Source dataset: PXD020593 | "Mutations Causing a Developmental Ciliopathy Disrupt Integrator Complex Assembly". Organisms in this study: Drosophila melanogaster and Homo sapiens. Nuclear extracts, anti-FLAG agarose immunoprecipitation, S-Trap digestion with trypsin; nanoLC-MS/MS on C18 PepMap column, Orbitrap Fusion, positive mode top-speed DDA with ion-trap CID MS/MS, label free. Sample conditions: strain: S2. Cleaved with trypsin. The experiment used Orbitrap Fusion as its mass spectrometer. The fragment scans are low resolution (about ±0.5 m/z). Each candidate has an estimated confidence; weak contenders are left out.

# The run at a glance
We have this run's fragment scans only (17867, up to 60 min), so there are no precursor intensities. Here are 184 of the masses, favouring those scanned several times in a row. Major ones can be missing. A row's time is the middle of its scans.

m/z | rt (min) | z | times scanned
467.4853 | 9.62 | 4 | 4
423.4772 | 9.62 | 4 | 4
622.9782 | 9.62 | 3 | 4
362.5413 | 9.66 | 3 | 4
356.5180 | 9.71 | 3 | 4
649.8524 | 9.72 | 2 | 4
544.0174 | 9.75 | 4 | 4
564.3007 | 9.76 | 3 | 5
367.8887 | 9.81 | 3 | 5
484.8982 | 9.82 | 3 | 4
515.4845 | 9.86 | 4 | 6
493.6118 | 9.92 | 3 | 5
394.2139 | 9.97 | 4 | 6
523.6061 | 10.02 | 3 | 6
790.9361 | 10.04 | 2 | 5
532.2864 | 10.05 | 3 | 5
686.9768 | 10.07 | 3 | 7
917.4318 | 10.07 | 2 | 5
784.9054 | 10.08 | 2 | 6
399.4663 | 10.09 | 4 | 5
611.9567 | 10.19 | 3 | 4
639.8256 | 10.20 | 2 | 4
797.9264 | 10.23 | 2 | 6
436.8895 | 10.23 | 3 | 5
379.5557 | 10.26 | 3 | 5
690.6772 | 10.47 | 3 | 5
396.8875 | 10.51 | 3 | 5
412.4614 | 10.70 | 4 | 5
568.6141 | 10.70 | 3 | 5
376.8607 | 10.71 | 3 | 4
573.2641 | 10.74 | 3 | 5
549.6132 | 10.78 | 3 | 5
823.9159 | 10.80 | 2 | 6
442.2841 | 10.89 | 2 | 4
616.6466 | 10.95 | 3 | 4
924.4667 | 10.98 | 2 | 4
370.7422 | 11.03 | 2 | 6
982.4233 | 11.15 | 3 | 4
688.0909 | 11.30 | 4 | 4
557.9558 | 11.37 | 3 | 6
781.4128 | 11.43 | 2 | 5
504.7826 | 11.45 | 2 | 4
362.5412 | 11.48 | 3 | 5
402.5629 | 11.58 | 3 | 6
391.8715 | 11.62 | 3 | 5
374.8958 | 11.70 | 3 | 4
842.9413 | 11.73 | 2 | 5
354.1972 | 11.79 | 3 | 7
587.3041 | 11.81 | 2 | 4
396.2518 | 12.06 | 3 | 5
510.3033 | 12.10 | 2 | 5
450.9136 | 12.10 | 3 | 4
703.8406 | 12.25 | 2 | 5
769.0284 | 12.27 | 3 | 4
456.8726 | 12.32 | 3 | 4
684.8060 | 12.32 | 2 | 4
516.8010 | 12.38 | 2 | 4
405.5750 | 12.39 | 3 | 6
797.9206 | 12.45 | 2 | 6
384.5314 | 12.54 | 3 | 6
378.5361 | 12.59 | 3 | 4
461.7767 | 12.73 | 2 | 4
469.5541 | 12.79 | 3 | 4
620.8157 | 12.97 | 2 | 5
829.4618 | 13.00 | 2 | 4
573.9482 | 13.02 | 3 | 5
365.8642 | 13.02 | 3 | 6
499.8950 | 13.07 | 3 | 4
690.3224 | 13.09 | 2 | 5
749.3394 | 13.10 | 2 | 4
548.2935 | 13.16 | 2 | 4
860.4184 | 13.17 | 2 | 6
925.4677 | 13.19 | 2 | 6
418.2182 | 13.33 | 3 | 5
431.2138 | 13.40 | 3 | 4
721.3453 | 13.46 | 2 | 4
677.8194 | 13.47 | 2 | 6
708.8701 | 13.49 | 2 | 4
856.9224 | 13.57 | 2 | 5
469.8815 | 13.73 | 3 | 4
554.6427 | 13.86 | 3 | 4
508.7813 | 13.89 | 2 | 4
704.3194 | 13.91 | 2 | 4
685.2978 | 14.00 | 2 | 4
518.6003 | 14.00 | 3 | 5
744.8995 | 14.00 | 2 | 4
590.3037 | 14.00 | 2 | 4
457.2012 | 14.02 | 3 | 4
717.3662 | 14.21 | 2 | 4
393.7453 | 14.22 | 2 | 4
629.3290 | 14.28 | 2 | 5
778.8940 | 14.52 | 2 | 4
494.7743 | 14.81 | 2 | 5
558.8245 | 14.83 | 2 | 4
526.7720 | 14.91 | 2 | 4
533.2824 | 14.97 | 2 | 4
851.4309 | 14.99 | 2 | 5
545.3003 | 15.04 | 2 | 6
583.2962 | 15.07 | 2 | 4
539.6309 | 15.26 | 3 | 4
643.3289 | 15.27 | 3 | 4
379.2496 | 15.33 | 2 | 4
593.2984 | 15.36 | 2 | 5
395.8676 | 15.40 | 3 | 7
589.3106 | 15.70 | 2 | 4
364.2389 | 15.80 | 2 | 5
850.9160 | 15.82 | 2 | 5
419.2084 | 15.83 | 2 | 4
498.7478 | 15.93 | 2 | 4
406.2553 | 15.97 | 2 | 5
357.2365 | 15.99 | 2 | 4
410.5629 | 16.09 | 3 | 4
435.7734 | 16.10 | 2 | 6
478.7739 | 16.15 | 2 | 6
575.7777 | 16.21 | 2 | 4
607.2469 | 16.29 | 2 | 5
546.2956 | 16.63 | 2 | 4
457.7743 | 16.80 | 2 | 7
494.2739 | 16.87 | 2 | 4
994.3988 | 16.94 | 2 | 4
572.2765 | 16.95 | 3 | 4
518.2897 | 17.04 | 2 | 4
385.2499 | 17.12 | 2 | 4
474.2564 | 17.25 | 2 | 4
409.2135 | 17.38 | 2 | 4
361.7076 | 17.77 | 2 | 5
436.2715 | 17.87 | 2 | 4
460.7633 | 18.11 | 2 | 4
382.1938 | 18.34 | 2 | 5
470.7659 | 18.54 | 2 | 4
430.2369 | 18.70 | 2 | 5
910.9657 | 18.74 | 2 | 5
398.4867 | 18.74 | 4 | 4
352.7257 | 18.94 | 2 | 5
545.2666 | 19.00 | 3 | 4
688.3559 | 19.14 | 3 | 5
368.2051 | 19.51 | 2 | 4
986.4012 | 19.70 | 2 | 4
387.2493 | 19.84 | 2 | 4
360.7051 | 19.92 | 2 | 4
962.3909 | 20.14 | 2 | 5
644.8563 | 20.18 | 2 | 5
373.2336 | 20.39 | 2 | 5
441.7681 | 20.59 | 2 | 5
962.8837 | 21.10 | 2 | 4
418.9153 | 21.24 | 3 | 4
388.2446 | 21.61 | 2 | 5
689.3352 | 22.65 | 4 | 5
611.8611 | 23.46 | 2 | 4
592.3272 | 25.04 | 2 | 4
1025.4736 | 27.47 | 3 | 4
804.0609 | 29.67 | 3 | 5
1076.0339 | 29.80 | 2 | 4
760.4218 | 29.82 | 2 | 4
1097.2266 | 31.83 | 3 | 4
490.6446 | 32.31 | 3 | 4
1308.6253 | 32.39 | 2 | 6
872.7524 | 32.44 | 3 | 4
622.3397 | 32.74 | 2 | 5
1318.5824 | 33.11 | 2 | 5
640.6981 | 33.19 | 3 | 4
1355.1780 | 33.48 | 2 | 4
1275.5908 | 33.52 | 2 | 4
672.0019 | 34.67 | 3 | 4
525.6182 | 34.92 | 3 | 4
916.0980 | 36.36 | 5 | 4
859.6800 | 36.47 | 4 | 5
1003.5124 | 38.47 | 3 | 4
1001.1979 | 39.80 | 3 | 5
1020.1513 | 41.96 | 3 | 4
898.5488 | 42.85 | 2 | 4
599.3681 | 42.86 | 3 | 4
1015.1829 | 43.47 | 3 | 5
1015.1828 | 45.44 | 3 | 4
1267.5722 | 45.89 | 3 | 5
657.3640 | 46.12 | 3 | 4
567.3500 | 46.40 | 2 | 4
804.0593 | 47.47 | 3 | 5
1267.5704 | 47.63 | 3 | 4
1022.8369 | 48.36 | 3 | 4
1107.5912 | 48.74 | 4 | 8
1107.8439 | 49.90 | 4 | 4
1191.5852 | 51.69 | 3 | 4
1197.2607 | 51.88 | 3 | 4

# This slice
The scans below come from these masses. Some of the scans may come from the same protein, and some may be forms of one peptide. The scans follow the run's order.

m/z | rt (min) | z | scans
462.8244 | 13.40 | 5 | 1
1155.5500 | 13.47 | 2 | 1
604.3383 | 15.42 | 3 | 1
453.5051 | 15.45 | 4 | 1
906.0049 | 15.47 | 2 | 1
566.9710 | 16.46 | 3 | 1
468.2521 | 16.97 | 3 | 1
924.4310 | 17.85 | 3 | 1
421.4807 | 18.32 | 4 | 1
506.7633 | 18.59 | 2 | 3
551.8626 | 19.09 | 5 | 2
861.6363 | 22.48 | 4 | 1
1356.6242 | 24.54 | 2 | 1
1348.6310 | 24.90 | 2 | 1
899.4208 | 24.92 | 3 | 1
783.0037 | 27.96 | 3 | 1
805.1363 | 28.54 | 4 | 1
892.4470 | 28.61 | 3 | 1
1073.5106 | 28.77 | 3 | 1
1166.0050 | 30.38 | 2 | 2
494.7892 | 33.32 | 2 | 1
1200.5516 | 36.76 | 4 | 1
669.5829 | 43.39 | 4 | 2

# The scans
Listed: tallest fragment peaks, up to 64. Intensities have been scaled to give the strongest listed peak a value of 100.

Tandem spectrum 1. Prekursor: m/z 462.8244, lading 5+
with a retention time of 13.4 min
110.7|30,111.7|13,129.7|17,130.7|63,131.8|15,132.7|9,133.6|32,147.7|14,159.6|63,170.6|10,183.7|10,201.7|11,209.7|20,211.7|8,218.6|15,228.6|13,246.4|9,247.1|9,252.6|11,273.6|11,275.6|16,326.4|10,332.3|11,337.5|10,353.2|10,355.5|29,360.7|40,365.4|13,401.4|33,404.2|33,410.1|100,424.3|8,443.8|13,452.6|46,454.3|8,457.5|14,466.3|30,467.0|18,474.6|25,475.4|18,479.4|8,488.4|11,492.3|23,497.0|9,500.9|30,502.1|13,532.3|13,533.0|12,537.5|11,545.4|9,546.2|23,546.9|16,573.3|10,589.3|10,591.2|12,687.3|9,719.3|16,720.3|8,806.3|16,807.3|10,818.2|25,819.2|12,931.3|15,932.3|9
Plausible peptides:
1) LNHNHSDIC[Carbamidomethyl]INWSGGLHHAK (prob. 0.99)
Ions assigned:
* 365.4 = b3
* 404.2 = y8++
* 410.1 = b7++
* 466.3 = b8++
* 479.4 = b4
* 492.3 = y4
* 546.2 = b9++
* 719.3 = y7
* 720.3 = y7 13C
* 806.3 = y8
* 807.3 = y8 13C
* 818.2 = b7
* 819.2 = b7 13C
* 931.3 = b8
* 932.3 = b8 13C

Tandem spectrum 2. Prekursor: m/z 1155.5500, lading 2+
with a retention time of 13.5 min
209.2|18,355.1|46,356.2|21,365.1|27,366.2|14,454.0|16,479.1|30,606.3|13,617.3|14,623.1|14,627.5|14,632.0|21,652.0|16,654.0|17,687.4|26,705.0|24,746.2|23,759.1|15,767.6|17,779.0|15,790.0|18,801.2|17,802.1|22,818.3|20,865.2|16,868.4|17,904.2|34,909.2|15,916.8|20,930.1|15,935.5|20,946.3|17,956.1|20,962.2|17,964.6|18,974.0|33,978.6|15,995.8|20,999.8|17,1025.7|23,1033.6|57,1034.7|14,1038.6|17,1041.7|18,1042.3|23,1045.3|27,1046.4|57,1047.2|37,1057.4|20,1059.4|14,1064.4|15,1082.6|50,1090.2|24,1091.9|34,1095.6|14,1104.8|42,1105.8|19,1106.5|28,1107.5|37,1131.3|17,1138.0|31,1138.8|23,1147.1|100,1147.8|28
Same neutral mass as scan 1, at another charge and at about the same time. Recurring here: scan 1's b3, b4 and b7.
Plausible peptides:
1) LNHNHSDIC[Carbamidomethyl]INWSGGLHHAK (prob. 0.90)
Ions assigned:
* 355.1 = y3
* 365.1 = b3
* 479.1 = b4
* 801.2 = b7-NH3
* 818.3 = b7
* 1082.6 = b19++
* 1106.5 = y10

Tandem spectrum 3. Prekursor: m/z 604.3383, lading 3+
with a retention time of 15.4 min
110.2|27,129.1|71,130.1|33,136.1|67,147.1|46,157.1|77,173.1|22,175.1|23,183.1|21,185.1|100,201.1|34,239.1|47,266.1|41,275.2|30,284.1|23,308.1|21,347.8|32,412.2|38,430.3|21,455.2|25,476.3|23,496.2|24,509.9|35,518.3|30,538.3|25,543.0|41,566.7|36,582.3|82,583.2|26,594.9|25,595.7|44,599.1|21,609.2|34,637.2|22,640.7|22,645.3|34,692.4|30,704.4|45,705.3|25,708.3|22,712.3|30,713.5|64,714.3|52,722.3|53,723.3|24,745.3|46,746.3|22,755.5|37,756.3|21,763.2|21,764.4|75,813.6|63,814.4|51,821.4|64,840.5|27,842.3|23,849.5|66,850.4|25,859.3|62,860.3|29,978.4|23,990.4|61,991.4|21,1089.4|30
Plausible peptides:
1) LAVTHSLVMNYGLHKK (prob. 0.99)
Ions assigned:
* 136.1 = immonium Y
* 147.1 = y1
* 157.1 = a2
* 185.1 = b2
* 275.2 = y2
* 284.1 = b3
* 412.2 = y3
* 430.3 = y7++
* 496.2 = y8++
* 543.0 = y14+++
* 566.7 = y15+++
* 582.3 = y5
* 583.2 = y5 13C
* 609.2 = b6
* 645.3 = y11++
* 722.3 = b7
* 723.3 = b7 13C
* 745.3 = y6
* 746.3 = y6 13C
* 764.4 = y13++
* 821.4 = b8
* 840.5 = y15-H2O++
* 842.3 = y7-NH3
* 849.5 = y15++
* 859.3 = y7
* 860.3 = y7 13C
* 990.4 = y8
* 991.4 = y8 13C
* 1089.4 = y9

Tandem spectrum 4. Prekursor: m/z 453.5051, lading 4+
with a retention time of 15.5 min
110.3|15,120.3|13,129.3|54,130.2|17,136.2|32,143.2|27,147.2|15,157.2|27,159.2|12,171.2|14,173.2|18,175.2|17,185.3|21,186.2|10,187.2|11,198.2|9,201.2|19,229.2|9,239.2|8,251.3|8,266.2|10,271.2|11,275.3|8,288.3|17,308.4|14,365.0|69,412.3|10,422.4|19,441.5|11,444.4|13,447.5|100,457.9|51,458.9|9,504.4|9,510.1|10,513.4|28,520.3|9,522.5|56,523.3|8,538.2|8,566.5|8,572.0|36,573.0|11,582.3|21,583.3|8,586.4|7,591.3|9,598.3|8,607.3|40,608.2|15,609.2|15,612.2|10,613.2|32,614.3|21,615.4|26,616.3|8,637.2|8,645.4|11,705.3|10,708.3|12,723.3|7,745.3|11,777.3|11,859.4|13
Same neutral mass as scan 3, at another charge and at about the same time. The peaks in common include that scan's b2, y1, y2, y3 and y11++.
Plausible peptides:
1) LAVTHSLVMNYGLHKK (prob. 0.99)
Ions assigned:
* 110.3 = immonium H
* 129.3 = y1-H2O
* 136.2 = immonium Y
* 147.2 = y1
* 157.2 = a2
* 185.3 = b2
* 266.2 = b3-H2O
* 275.3 = y2
* 412.3 = y3
* 504.4 = b5-H2O or y13-H2O+++
* 522.5 = b5
* 523.3 = b5 13C
* 615.4 = b11++
* 645.4 = y11++

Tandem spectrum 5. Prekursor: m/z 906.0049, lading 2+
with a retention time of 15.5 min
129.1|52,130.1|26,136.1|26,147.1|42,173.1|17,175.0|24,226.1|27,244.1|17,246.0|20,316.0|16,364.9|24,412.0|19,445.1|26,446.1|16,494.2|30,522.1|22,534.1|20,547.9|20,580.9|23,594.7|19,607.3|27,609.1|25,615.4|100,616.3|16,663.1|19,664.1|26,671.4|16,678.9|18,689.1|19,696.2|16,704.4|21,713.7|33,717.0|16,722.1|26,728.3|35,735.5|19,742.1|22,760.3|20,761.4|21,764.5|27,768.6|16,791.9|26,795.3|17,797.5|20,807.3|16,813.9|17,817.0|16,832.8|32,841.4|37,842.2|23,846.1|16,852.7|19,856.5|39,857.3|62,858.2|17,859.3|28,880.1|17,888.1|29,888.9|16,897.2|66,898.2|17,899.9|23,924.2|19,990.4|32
The same neutral mass as scan 3, at another charge and at about the same time. Shared peaks include scan 3's b6, b7, y1, y3, y7 and y8.
Plausible peptides:
1) LAVTHSLVMNYGLHKK (prob. 0.99)
Ions assigned:
* 147.1 = y1
* 412.0 = y3
* 494.2 = a5
* 522.1 = b5
* 609.1 = b6
* 615.4 = b11++
* 713.7 = y12++
* 722.1 = b7
* 728.3 = y6-NH3
* 813.9 = y14++
* 832.8 = b15++
* 841.4 = y7-H2O
* 859.3 = y7
* 897.2 = prec-H2O++
* 990.4 = y8

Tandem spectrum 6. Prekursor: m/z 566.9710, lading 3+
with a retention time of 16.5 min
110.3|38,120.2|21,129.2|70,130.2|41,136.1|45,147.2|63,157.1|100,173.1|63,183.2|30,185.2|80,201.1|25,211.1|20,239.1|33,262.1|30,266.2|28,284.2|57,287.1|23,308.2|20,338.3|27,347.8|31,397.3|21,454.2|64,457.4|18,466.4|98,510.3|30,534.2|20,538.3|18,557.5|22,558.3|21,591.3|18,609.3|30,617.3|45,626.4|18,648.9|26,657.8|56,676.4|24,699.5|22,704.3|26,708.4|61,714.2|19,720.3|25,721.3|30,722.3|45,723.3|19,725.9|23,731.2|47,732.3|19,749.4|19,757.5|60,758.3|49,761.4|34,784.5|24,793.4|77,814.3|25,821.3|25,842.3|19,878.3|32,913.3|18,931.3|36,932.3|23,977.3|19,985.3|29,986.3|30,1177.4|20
Against scan 3, this peptide measures about 112.10 Da lighter. Shared peaks include that scan's b2, b6, b7, b8 and y1. Shifted by that mass, divided by the ion's charge: scan 3's y8 to 878.3 (y7 here), y9 to 977.3 (y8 here), y15++ to 793.4 (y14++ here).
Plausible peptides:
1) LAVTHSLVM[Oxidation]NYGLHK (prob. 0.99)
Ions assigned:
* 110.3 = immonium H
* 136.1 = immonium Y
* 147.2 = y1
* 157.1 = a2
* 185.2 = b2
* 266.2 = b3-H2O or y2-H2O
* 284.2 = y2 or b3
* 397.3 = y3
* 454.2 = y4
* 591.3 = b6-H2O
* 609.3 = b6
* 617.3 = y5
* 648.9 = y11-H2O++
* 657.8 = y11++
* 699.5 = b13-H2O++ or y12-H2O++
* 704.3 = b7-H2O
* 708.4 = y12++ or b13++
* 714.2 = y6-NH3
* 722.3 = b7
* 723.3 = b7 13C
* 731.2 = y6
* 732.3 = y6 13C
* 784.5 = y14-H2O++
* 793.4 = y14++
* 821.3 = b8
* 878.3 = y7
* 977.3 = y8
* 1177.4 = y10

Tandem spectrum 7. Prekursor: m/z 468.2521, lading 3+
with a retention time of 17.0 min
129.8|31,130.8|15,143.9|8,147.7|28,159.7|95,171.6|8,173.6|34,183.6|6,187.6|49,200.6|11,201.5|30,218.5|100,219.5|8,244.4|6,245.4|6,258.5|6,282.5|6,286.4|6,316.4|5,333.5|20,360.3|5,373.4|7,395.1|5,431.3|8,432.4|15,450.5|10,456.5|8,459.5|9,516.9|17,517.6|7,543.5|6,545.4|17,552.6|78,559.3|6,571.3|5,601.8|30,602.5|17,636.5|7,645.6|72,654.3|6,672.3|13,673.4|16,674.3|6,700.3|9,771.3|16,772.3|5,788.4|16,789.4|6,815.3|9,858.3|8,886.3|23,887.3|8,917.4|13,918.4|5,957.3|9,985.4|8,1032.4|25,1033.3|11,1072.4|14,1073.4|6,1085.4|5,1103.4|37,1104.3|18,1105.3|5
Plausible peptides:
1) ISVADEDKLVDAK (prob. 0.99)
Ions assigned:
* 218.5 = y2
* 395.1 = y7++
* 432.4 = y4
* 459.5 = y8++
* 516.9 = y9++
* 545.4 = y5
* 552.6 = y10++
* 601.8 = y11++
* 636.5 = y12-H2O++
* 645.6 = y12++
* 673.4 = y6
* 674.3 = y6 13C
* 788.4 = y7
* 789.4 = y7 13C
* 858.3 = b8
* 917.4 = y8
* 918.4 = y8 13C
* 1032.4 = y9
* 1033.3 = y9 13C
* 1103.4 = y10
* 1104.3 = y10 13C

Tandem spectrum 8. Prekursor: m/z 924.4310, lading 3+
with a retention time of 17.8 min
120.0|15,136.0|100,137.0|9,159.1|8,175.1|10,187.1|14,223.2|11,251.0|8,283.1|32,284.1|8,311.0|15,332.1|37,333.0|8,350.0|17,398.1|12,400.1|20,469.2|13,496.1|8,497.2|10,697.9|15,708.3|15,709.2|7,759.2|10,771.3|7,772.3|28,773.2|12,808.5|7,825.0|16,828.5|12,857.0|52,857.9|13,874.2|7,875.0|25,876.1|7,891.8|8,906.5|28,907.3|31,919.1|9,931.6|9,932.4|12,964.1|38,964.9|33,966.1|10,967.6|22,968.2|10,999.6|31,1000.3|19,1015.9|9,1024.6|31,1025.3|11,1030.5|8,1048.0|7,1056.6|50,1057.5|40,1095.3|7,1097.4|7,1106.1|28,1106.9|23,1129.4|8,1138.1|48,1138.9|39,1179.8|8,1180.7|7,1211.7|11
Plausible peptides:
1) VSYFYNADVGNFHYGAGHPM[Oxidation]KPQR (prob. 0.99)
Ions assigned:
* 120.0 = immonium F
* 136.0 = immonium Y
* 159.1 = a2
* 175.1 = y1
* 187.1 = b2
* 332.1 = b3-H2O
* 350.0 = b3
* 400.1 = y3
* 469.2 = a4
* 497.2 = b4
* 697.9 = y12++
* 759.2 = y20+++
* 771.3 = y13++
* 772.3 = y6
* 773.2 = y6 13C
* 828.5 = y14++
* 857.0 = y15++
* 906.5 = y16++
* 931.6 = b17++
* 964.1 = y17++
* 999.6 = y18++
* 1056.6 = y19++
* 1138.1 = y20++
* 1211.7 = y21++

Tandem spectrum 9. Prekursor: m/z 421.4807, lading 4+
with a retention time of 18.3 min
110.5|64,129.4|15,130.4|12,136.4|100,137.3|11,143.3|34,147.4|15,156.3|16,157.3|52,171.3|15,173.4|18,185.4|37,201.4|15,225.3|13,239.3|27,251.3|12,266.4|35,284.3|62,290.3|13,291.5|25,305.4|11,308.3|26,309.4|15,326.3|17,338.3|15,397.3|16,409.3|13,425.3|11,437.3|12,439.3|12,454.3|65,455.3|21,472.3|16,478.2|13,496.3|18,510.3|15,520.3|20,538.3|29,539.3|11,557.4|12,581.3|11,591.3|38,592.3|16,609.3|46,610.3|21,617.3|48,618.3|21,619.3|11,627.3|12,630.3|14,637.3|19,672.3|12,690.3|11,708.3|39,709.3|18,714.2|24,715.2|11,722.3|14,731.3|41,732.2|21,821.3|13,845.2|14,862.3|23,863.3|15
Against scan 6, the neutral mass is about 16.00 Da lighter. The peaks in common include that scan's b2, b6, b7, b8, y3, y4, y5 and y6. Moved by the same mass: that scan's y7 to 862.3.
Plausible peptides:
1) LAVTHSLVMNYGLHK (prob. 0.99)
Ions assigned:
* 136.4 = immonium Y
* 157.3 = a2
* 185.4 = b2
* 284.3 = y2 or b3
* 305.4 = b6++
* 397.3 = y3
* 437.3 = y4-NH3
* 454.3 = y4
* 455.3 = y4 13C
* 581.3 = y10++ or a6
* 591.3 = b6-H2O
* 592.3 = b6-H2O 13C
* 609.3 = b6
* 610.3 = b6 13C
* 617.3 = y5
* 618.3 = y5 13C
* 722.3 = b7
* 731.3 = y6
* 732.2 = y6 13C
* 821.3 = b8
* 862.3 = y7
* 863.3 = y7 13C

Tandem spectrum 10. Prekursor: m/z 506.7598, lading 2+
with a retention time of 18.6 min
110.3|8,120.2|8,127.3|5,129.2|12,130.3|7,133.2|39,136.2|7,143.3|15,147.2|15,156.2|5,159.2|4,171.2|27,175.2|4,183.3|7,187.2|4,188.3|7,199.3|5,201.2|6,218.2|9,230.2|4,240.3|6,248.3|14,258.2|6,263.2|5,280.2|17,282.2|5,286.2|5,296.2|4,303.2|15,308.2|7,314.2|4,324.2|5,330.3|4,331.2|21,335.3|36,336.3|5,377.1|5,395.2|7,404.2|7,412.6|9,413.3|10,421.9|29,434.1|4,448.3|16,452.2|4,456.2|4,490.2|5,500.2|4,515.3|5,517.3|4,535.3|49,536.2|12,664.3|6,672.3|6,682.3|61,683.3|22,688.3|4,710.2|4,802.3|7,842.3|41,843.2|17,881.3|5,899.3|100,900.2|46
Plausible peptides:
1) LGC[Carbamidomethyl]FSLSTK (prob. 0.99)
Ions assigned:
* 120.2 = immonium F
* 129.2 = y1-H2O
* 143.3 = a2
* 147.2 = y1
* 171.2 = b2
* 230.2 = y2-H2O
* 248.3 = y2
* 303.2 = a3
* 331.2 = b3
* 335.3 = y3
* 421.9 = y7++
* 448.3 = y4
* 517.3 = y5-H2O
* 535.3 = y5
* 536.2 = y5 13C
* 682.3 = y6
* 683.3 = y6 13C
* 842.3 = y7
* 843.2 = y7 13C
* 899.3 = y8
* 900.2 = y8 13C

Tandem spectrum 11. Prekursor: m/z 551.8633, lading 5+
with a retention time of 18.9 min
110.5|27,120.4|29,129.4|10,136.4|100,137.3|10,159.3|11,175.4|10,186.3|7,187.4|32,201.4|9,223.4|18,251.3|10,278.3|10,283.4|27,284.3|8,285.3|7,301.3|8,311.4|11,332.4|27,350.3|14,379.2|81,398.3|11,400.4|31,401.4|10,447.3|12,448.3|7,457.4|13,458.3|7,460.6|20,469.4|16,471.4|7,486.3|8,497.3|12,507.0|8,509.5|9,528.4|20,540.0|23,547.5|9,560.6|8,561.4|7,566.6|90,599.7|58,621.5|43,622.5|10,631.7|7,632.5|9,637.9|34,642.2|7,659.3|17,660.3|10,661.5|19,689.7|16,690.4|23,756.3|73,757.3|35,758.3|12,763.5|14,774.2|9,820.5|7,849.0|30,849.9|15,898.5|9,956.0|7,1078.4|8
Against scan 8, this peptide measures about 15.99 Da lighter. Shared peaks include that scan's b2, b3, b4 and y3. Moved by the same mass, divided by the ion's charge: scan 8's y6 to 756.3, y13++ to 763.5, y14++ to 820.5, y15++ to 849.0, y16++ to 898.5.
Plausible peptides:
1) VSYFYNADVGNFHYGAGHPMKPQR (prob. 0.99)
Ions assigned:
* 136.4 = immonium Y
* 187.4 = b2
* 350.3 = b3
* 400.4 = y3
* 401.4 = y3 13C
* 447.3 = y7++
* 460.6 = y12+++
* 497.3 = b4
* 509.5 = y13+++
* 528.4 = y4
* 540.0 = y10++
* 547.5 = y14+++
* 566.6 = y15+++
* 599.7 = y16+++
* 621.5 = y11++
* 637.9 = y17+++
* 659.3 = y5
* 661.5 = y18+++ or b18-H2O+++
* 689.7 = b12++ or y12++
* 756.3 = y6
* 757.3 = y6 13C
* 763.5 = y13++
* 774.2 = b6
* 820.5 = y14++
* 849.0 = y15++
* 898.5 = y16++
* 956.0 = y17++
* 1078.4 = y10

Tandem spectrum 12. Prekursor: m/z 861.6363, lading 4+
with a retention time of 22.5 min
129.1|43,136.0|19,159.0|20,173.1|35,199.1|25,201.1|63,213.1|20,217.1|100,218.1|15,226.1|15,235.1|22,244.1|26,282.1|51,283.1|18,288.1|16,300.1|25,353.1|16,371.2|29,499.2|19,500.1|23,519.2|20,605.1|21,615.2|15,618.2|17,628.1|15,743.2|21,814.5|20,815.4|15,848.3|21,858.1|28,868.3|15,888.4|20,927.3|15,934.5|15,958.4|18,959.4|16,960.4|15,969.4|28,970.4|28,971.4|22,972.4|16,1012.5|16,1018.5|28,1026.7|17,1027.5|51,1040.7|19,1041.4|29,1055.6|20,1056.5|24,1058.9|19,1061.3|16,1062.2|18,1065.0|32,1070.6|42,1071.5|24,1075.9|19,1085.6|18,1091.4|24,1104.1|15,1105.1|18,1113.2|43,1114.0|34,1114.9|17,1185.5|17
Plausible peptides:
1) ISVADEDKLVDAKNEFYDGDQDQDKPDSAES (prob. 0.99)
Ions assigned:
* 136.0 = immonium Y
* 173.1 = a2
* 201.1 = b2
* 217.1 = y2-H2O
* 235.1 = y2
* 282.1 = b3-H2O
* 288.1 = y3-H2O
* 300.1 = b3
* 353.1 = b4-H2O
* 371.2 = b4
* 605.1 = y6
* 615.2 = b6
* 814.5 = b15++
* 848.3 = y8
* 888.4 = b16++
* 958.4 = y9-H2O
* 969.4 = b17++
* 1027.5 = b18++
* 1055.6 = b19++
* 1070.6 = b10 or b29+++
* 1085.6 = y19-H2O++
* 1091.4 = y10
* 1104.1 = b20-H2O++
* 1113.2 = b20++
* 1185.5 = b11

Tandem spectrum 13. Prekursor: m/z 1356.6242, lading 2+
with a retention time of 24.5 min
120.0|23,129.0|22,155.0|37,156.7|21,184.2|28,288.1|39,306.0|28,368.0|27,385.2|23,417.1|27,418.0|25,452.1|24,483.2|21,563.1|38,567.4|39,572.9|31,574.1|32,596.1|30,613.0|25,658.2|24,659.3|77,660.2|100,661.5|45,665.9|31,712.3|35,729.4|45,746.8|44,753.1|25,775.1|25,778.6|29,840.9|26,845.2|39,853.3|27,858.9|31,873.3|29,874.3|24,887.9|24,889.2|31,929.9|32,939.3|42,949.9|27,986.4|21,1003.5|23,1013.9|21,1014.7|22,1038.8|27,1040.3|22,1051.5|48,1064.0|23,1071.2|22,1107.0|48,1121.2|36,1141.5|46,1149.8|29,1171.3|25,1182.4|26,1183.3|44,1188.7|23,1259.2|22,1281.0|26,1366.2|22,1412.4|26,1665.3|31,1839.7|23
Plausible peptides:
1) M[Oxidation]C[Carbamidomethyl]QHSPSVQMVQTPPDVDLEELR (prob. 0.90)
Ions assigned:
* 120.0 = a1
* 288.1 = y2
* 417.1 = y3
* 572.9 = b4
* 659.3 = y5
* 660.2 = b5
* 873.3 = y7
* 1071.2 = b9
* 1182.4 = y10
* 1412.4 = b12-NH3
* 1839.7 = b16

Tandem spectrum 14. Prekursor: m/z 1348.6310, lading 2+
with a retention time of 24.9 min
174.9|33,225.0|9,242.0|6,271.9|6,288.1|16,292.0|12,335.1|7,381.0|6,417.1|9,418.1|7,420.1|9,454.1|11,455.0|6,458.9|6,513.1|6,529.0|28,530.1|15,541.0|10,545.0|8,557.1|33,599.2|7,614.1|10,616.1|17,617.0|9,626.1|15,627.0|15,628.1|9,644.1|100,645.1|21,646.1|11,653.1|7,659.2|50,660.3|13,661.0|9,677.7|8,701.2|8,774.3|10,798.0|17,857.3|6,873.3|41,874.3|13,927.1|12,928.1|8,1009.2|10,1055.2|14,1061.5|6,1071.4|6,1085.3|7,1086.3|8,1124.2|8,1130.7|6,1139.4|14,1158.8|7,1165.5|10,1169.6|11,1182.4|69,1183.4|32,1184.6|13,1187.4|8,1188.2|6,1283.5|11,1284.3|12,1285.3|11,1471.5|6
Against scan 13, this peptide measures about 15.99 Da lighter. Recurring here: that scan's y2, y3, y5, y7 and y10. Shifted by that mass: that scan's b4 to 557.1, b5 to 644.1, b9 to 1055.2.
Plausible peptides:
1) MC[Carbamidomethyl]QHSPSVQMVQTPPDVDLEELR (prob. 0.99)
Ions assigned:
* 174.9 = y1
* 288.1 = y2
* 292.0 = b2
* 417.1 = y3
* 420.1 = b3
* 529.0 = a4
* 557.1 = b4
* 616.1 = a5
* 626.1 = b5-H2O
* 627.0 = b5-NH3
* 644.1 = b5
* 645.1 = b5 13C
* 659.2 = y5
* 660.3 = y5 13C
* 774.3 = y6
* 873.3 = y7
* 874.3 = y7 13C
* 927.1 = b8
* 928.1 = b8 13C
* 1055.2 = b9
* 1061.5 = y19-H2O++
* 1085.3 = y9
* 1139.4 = y20++
* 1165.5 = y10-NH3
* 1182.4 = y10
* 1183.4 = y10 13C
* 1283.5 = y11

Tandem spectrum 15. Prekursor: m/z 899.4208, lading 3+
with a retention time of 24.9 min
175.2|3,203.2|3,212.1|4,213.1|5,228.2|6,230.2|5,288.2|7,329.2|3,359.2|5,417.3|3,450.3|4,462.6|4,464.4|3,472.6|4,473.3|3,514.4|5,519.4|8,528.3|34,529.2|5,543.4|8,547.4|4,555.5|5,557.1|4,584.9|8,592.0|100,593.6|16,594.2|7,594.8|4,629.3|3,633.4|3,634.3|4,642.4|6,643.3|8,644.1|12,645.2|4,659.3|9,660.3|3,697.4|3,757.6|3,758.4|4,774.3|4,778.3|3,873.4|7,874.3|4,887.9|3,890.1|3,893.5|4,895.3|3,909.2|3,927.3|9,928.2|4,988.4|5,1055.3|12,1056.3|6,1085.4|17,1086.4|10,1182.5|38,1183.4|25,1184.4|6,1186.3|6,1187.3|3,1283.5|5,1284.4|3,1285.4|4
Same neutral mass as scan 14, at another charge and at about the same time. Shared peaks include scan 14's y2, y3, y5, y6, y7, y9, y10 and y11.
Plausible peptides:
1) MC[Carbamidomethyl]QHSPSVQMVQTPPDVDLEELR (prob. 0.99)
Ions assigned:
* 288.2 = y2
* 417.3 = y3
* 528.3 = b9++
* 543.4 = y9++
* 557.1 = b4
* 592.0 = y10++
* 593.6 = b10++
* 643.3 = b11++
* 644.1 = b5
* 645.2 = b5 13C
* 659.3 = y5
* 660.3 = y5 13C
* 774.3 = y6
* 873.4 = y7
* 874.3 = y7 13C
* 927.3 = b8
* 928.2 = b8 13C
* 988.4 = y8
* 1055.3 = b9
* 1056.3 = b9 13C
* 1085.4 = y9
* 1086.4 = y9 13C
* 1182.5 = y10
* 1183.4 = y10 13C
* 1186.3 = b10
* 1187.3 = b10 13C
* 1283.5 = y11
* 1284.4 = y11 13C
* 1285.4 = b11

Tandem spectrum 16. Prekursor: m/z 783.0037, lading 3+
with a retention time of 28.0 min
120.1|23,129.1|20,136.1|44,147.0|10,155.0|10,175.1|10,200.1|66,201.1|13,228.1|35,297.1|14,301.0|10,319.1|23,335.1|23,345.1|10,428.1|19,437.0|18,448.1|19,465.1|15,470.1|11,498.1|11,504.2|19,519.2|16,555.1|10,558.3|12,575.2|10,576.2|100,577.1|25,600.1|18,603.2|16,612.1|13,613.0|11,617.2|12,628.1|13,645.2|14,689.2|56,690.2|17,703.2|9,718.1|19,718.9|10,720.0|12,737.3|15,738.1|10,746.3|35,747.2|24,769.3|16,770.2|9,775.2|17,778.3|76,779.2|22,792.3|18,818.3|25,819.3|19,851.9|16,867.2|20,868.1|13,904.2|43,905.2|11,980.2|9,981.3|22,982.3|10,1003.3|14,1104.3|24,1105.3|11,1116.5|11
Plausible peptides:
1) YGNYFFPGTGDM[Oxidation]YEIGAESGR (prob. 0.98)
Ions assigned:
* 120.1 = immonium F
* 136.1 = immonium Y
* 175.1 = y1
* 301.0 = y3-H2O
* 319.1 = y3
* 335.1 = b3
* 345.1 = y7++
* 448.1 = y4
* 470.1 = a4
* 498.1 = b4
* 519.2 = y5
* 576.2 = y6
* 577.1 = y6 13C
* 617.2 = a5
* 645.2 = b5
* 689.2 = y7
* 690.2 = y7 13C
* 775.2 = b6-NH3
* 778.3 = y15++
* 792.3 = b6
* 818.3 = y8
* 851.9 = y16++
* 981.3 = y9
* 982.3 = y9 13C
* 1104.3 = b10
* 1105.3 = b10 13C

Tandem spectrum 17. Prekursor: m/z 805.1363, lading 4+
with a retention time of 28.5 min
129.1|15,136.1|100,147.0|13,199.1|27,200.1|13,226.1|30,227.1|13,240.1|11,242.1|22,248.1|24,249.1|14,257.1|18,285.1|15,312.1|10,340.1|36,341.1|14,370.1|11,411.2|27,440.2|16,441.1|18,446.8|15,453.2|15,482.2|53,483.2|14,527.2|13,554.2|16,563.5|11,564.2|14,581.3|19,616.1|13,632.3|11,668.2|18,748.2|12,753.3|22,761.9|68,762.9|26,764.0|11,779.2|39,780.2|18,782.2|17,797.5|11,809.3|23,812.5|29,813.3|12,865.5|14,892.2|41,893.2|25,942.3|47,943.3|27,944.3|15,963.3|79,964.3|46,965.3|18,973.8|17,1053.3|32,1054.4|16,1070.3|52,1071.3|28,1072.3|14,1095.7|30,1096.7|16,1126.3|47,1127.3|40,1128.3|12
Plausible peptides:
1) FHSDEYIAYLQQVTPQNIQC[Carbamidomethyl]NSVAYTK (prob. 0.99)
Ions assigned:
* 136.1 = immonium Y
* 147.0 = y1
* 248.1 = y2
* 257.1 = a2
* 285.1 = b2
* 411.2 = y3
* 446.8 = b7++
* 482.2 = y4
* 483.2 = y4 13C
* 563.5 = b9++
* 581.3 = y5
* 616.1 = b5
* 668.2 = y6
* 748.2 = b12++
* 761.9 = y13++
* 779.2 = b6
* 780.2 = b6 13C
* 782.2 = y7
* 812.5 = y14++
* 892.2 = b7
* 893.2 = b7 13C
* 942.3 = y8
* 943.3 = y8 13C
* 963.3 = b8
* 964.3 = b8 13C
* 1053.3 = y9-NH3
* 1054.4 = y9-NH3 13C
* 1070.3 = y9
* 1071.3 = y9 13C
* 1126.3 = b9
* 1127.3 = b9 13C

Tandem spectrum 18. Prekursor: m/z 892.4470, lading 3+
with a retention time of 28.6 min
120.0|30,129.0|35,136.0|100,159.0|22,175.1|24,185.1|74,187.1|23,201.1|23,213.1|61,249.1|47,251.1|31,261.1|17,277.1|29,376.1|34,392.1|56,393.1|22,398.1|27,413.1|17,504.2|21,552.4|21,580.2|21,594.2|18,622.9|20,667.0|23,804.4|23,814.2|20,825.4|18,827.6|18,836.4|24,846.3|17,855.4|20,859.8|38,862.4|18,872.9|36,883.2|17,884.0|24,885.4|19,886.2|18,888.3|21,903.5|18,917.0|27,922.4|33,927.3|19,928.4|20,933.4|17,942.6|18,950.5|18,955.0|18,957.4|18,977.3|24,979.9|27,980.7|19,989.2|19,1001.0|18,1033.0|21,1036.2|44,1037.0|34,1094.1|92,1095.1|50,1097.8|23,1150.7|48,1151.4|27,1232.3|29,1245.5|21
Plausible peptides:
1) VLYIDIDVHHGDGVQEAFYLTDR (prob. 0.90)
Ions assigned:
* 120.0 = immonium F
* 136.0 = immonium Y
* 175.1 = y1
* 185.1 = a2
* 213.1 = b2
* 376.1 = b3
* 504.2 = y4
* 622.9 = b11-H2O++
* 804.4 = y14++ or a7
* 859.8 = y22+++
* 872.9 = y15++
* 885.4 = y7
* 903.5 = a8
* 922.4 = y16++
* 979.9 = y17++
* 1094.1 = y19++
* 1150.7 = y20++
* 1232.3 = y21++

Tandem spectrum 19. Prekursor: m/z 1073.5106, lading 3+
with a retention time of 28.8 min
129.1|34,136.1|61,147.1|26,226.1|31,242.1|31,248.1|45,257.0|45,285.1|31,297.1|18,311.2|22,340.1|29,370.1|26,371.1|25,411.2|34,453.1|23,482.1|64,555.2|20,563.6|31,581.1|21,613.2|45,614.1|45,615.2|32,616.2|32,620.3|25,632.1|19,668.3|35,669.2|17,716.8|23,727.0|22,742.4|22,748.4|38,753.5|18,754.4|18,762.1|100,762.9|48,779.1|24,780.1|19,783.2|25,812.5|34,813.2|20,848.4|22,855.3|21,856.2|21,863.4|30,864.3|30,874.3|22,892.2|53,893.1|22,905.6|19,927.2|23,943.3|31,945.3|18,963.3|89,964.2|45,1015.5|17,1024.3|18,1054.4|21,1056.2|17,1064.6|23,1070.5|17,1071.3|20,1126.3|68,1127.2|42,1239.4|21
Against scan 17, the neutral mass is about 0.99 Da heavier. Shared peaks include scan 17's b12++, y1, y2, y3, y4, y5, y6 and y13++.
Plausible peptides:
1) FHSDEYIAYLQQVTPQNIQC[Carbamidomethyl]N[Deamidated]SVAYTK (prob. 0.95)
Ions assigned:
* 129.1 = y1-H2O
* 136.1 = immonium Y
* 147.1 = y1
* 248.1 = y2
* 257.0 = a2
* 285.1 = b2
* 411.2 = y3
* 482.1 = y4
* 563.6 = b9++
* 581.1 = y5
* 620.3 = b10++
* 668.3 = y6
* 669.2 = y6 13C
* 748.4 = b12++
* 753.5 = y13-H2O++
* 762.1 = y13++
* 779.1 = b6
* 783.2 = y7
* 813.2 = y14++
* 848.4 = b14++
* 864.3 = a7
* 874.3 = b7-H2O
* 892.2 = b7
* 893.1 = b7 13C
* 943.3 = y8
* 945.3 = b8-H2O
* 963.3 = b8
* 964.2 = b8 13C
* 1054.4 = y9-NH3
* 1071.3 = y9
* 1126.3 = b9
* 1127.2 = b9 13C
* 1239.4 = b10

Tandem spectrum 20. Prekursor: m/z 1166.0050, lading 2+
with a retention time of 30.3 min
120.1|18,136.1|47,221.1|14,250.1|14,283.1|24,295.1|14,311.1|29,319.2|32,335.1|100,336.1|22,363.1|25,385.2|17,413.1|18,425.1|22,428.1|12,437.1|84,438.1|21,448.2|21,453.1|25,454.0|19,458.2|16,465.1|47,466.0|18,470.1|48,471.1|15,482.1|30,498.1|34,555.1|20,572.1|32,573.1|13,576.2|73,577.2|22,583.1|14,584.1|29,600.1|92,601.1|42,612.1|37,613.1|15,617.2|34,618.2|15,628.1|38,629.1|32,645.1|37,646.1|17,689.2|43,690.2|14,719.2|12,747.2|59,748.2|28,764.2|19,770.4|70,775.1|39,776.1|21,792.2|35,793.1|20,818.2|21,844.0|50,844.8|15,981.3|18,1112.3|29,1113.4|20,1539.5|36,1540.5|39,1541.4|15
Relative to scan 16, the neutral mass is about 15.99 Da lighter. The peaks in common include that scan's b5, b6, y3, y4, y6, y7, y8 and y9. Moved by the same mass, divided by the ion's charge: that scan's y15++ to 770.4, y16++ to 844.0.
Plausible peptides:
1) YGNYFFPGTGDMYEIGAESGR (prob. 0.99)
Ions assigned:
* 120.1 = immonium F
* 221.1 = b2
* 319.2 = y3
* 335.1 = b3
* 448.2 = y4
* 470.1 = a4
* 498.1 = b4
* 576.2 = y6
* 577.2 = y6 13C
* 617.2 = a5
* 628.1 = b5-NH3
* 645.1 = b5
* 646.1 = b5 13C
* 689.2 = y7
* 690.2 = y7 13C
* 764.2 = a6
* 770.4 = y15++
* 792.2 = b6
* 793.1 = b6 13C
* 818.2 = y8
* 844.0 = y16++
* 981.3 = y9
* 1112.3 = y10
* 1113.4 = y10 13C
* 1539.5 = y15
* 1540.5 = y15 13C

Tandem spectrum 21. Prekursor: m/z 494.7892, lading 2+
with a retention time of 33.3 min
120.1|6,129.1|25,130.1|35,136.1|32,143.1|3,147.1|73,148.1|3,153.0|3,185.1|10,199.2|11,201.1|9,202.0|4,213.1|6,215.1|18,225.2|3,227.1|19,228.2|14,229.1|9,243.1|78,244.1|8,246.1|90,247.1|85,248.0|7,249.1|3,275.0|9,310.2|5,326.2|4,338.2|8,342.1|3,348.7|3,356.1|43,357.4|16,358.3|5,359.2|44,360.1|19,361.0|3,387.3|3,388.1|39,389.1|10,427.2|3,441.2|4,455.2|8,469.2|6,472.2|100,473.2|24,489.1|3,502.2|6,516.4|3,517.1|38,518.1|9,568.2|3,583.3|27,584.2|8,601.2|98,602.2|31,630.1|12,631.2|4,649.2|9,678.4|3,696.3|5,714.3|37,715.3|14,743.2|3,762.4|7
Plausible peptides:
1) [Gln->pyro-Glu]-QYLELIVK (prob. 0.99)
Ions assigned:
* 136.1 = immonium Y
* 147.1 = y1
* 246.1 = y2
* 275.0 = b2
* 342.1 = y3-NH3
* 359.2 = y3
* 388.1 = b3
* 389.1 = b3 13C
* 455.2 = y4-NH3
* 472.2 = y4
* 473.2 = y4 13C
* 517.1 = b4
* 518.1 = b4 13C
* 583.3 = y5-H2O
* 601.2 = y5
* 602.2 = y5 13C
* 630.1 = b5
* 631.2 = b5 13C
* 696.3 = y6-H2O
* 714.3 = y6
* 715.3 = y6 13C
* 743.2 = b6

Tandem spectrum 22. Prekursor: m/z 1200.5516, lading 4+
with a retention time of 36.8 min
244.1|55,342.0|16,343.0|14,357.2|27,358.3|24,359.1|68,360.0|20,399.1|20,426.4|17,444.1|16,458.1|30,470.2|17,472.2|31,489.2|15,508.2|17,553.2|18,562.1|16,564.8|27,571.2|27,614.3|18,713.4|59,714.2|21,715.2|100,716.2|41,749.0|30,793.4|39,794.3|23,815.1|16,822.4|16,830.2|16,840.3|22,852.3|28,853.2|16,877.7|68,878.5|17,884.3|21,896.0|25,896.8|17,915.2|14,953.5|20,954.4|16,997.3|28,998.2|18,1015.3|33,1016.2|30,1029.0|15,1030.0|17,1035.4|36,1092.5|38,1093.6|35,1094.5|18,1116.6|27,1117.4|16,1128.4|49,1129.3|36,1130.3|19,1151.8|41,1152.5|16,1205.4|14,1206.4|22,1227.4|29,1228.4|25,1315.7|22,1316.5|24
Plausible peptides:
1) C[Carbamidomethyl]WTHETSLLVDQDIENDLPATEYYDFFAPDFTLHPEINSR (prob. 0.90)
Ions assigned:
* 359.1 = y3-NH3
* 360.0 = y3-NH3 13C
* 472.2 = y4-NH3
* 489.2 = y4
* 508.2 = b8++
* 564.8 = b9++
* 614.3 = b10++
* 713.4 = y12++
* 715.2 = y6
* 716.2 = y6 13C
* 749.0 = y13++
* 793.4 = b13++
* 815.1 = b6
* 822.4 = y14++
* 852.3 = y7
* 853.2 = y7 13C
* 877.7 = y22+++
* 884.3 = b7-H2O
* 896.0 = y15++
* 915.2 = y23+++
* 953.5 = y16++ or y24+++
* 997.3 = b8-H2O
* 998.2 = b8-H2O 13C
* 1015.3 = b8
* 1029.0 = b17++
* 1116.6 = y18++
* 1128.4 = b9
* 1129.3 = b9 13C
* 1227.4 = b10
* 1228.4 = b10 13C
* 1315.7 = y22++

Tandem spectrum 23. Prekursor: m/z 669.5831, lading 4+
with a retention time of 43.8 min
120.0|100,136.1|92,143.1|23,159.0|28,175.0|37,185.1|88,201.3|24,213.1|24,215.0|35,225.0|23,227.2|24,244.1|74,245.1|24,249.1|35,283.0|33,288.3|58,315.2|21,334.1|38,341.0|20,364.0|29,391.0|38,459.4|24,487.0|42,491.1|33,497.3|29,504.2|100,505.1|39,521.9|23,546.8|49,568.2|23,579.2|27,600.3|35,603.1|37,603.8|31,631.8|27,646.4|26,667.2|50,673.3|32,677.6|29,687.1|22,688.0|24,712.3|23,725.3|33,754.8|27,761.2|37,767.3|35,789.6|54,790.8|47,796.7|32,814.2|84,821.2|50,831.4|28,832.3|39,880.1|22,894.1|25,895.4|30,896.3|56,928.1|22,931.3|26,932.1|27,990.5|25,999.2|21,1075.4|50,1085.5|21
The same neutral mass as scan 18, at another charge, but 15 min later. Shared peaks include scan 18's b2, y1 and y4.
Plausible peptides:
1) VLYIDIDVHHGDGVQEAFYLTDR (prob. 0.99)
Ions assigned:
* 120.0 = immonium F
* 136.1 = immonium Y
* 175.0 = y1
* 185.1 = a2
* 213.1 = b2
* 334.1 = y5++
* 391.0 = y3
* 504.2 = y4
* 505.1 = y4 13C
* 603.1 = b10++
* 631.8 = b11++
* 667.2 = y5
* 767.3 = b14++
* 814.2 = y6
* 831.4 = b15++
* 832.3 = b7
* 896.3 = b16++
* 931.3 = b8 or b17++

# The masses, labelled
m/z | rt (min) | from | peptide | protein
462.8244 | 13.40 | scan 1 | LNHNHSDIC[Carbamidomethyl]INWSGGLHHAK | HDAC3
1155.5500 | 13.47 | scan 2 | LNHNHSDIC[Carbamidomethyl]INWSGGLHHAK | HDAC3
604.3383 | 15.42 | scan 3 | LAVTHSLVMNYGLHKK | HDAC3
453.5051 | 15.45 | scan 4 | LAVTHSLVMNYGLHKK | HDAC3
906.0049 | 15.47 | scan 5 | LAVTHSLVMNYGLHKK | HDAC3
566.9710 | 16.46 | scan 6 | LAVTHSLVM[Oxidation]NYGLHK | HDAC3
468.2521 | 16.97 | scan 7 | ISVADEDKLVDAK | HDAC3
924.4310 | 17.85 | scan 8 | VSYFYNADVGNFHYGAGHPM[Oxidation]KPQR | HDAC3
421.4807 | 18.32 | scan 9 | LAVTHSLVMNYGLHK | HDAC3
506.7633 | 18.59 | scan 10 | LGC[Carbamidomethyl]FSLSTK | HDAC3
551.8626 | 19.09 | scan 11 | VSYFYNADVGNFHYGAGHPMKPQR | HDAC3
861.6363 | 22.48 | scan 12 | ISVADEDKLVDAKNEFYDGDQDQDKPDSAES | HDAC3
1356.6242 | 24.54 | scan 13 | M[Oxidation]C[Carbamidomethyl]QHSPSVQMVQTPPDVDLEELR | HDAC3
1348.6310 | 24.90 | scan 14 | MC[Carbamidomethyl]QHSPSVQMVQTPPDVDLEELR | HDAC3
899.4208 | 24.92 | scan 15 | MC[Carbamidomethyl]QHSPSVQMVQTPPDVDLEELR | HDAC3
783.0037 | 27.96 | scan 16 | YGNYFFPGTGDM[Oxidation]YEIGAESGR | HDAC3
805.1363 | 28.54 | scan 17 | FHSDEYIAYLQQVTPQNIQC[Carbamidomethyl]NSVAYTK | HDAC3
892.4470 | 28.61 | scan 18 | VLYIDIDVHHGDGVQEAFYLTDR | HDAC3
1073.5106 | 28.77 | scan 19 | FHSDEYIAYLQQVTPQNIQC[Carbamidomethyl]N[Deamidated]SVAYTK | HDAC3
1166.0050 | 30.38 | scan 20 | YGNYFFPGTGDMYEIGAESGR | HDAC3
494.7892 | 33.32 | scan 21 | [Gln->pyro-Glu]-QYLELIVK | HDAC3
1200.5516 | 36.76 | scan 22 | C[Carbamidomethyl]WTHETSLLVDQDIENDLPATEYYDFFAPDFTLHPEINSR | HDAC3
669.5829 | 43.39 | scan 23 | VLYIDIDVHHGDGVQEAFYLTDR | HDAC3

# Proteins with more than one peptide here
- Scans 1, 2, 3, 4, 5, 6, 7, 8, 9, 10, 11, 12, 13, 14, 15, 16, 17, 18, 19, 20, 21, 22 and 23: 13 peptides of Histone deacetylase (HDAC3, Q9VNC2). These scans cover residues 6-45, 62-88, 123-142, 169-191, 200-220, 271-279, 311-350, 358-365, 373-395 and 408-438 of its 438 residues.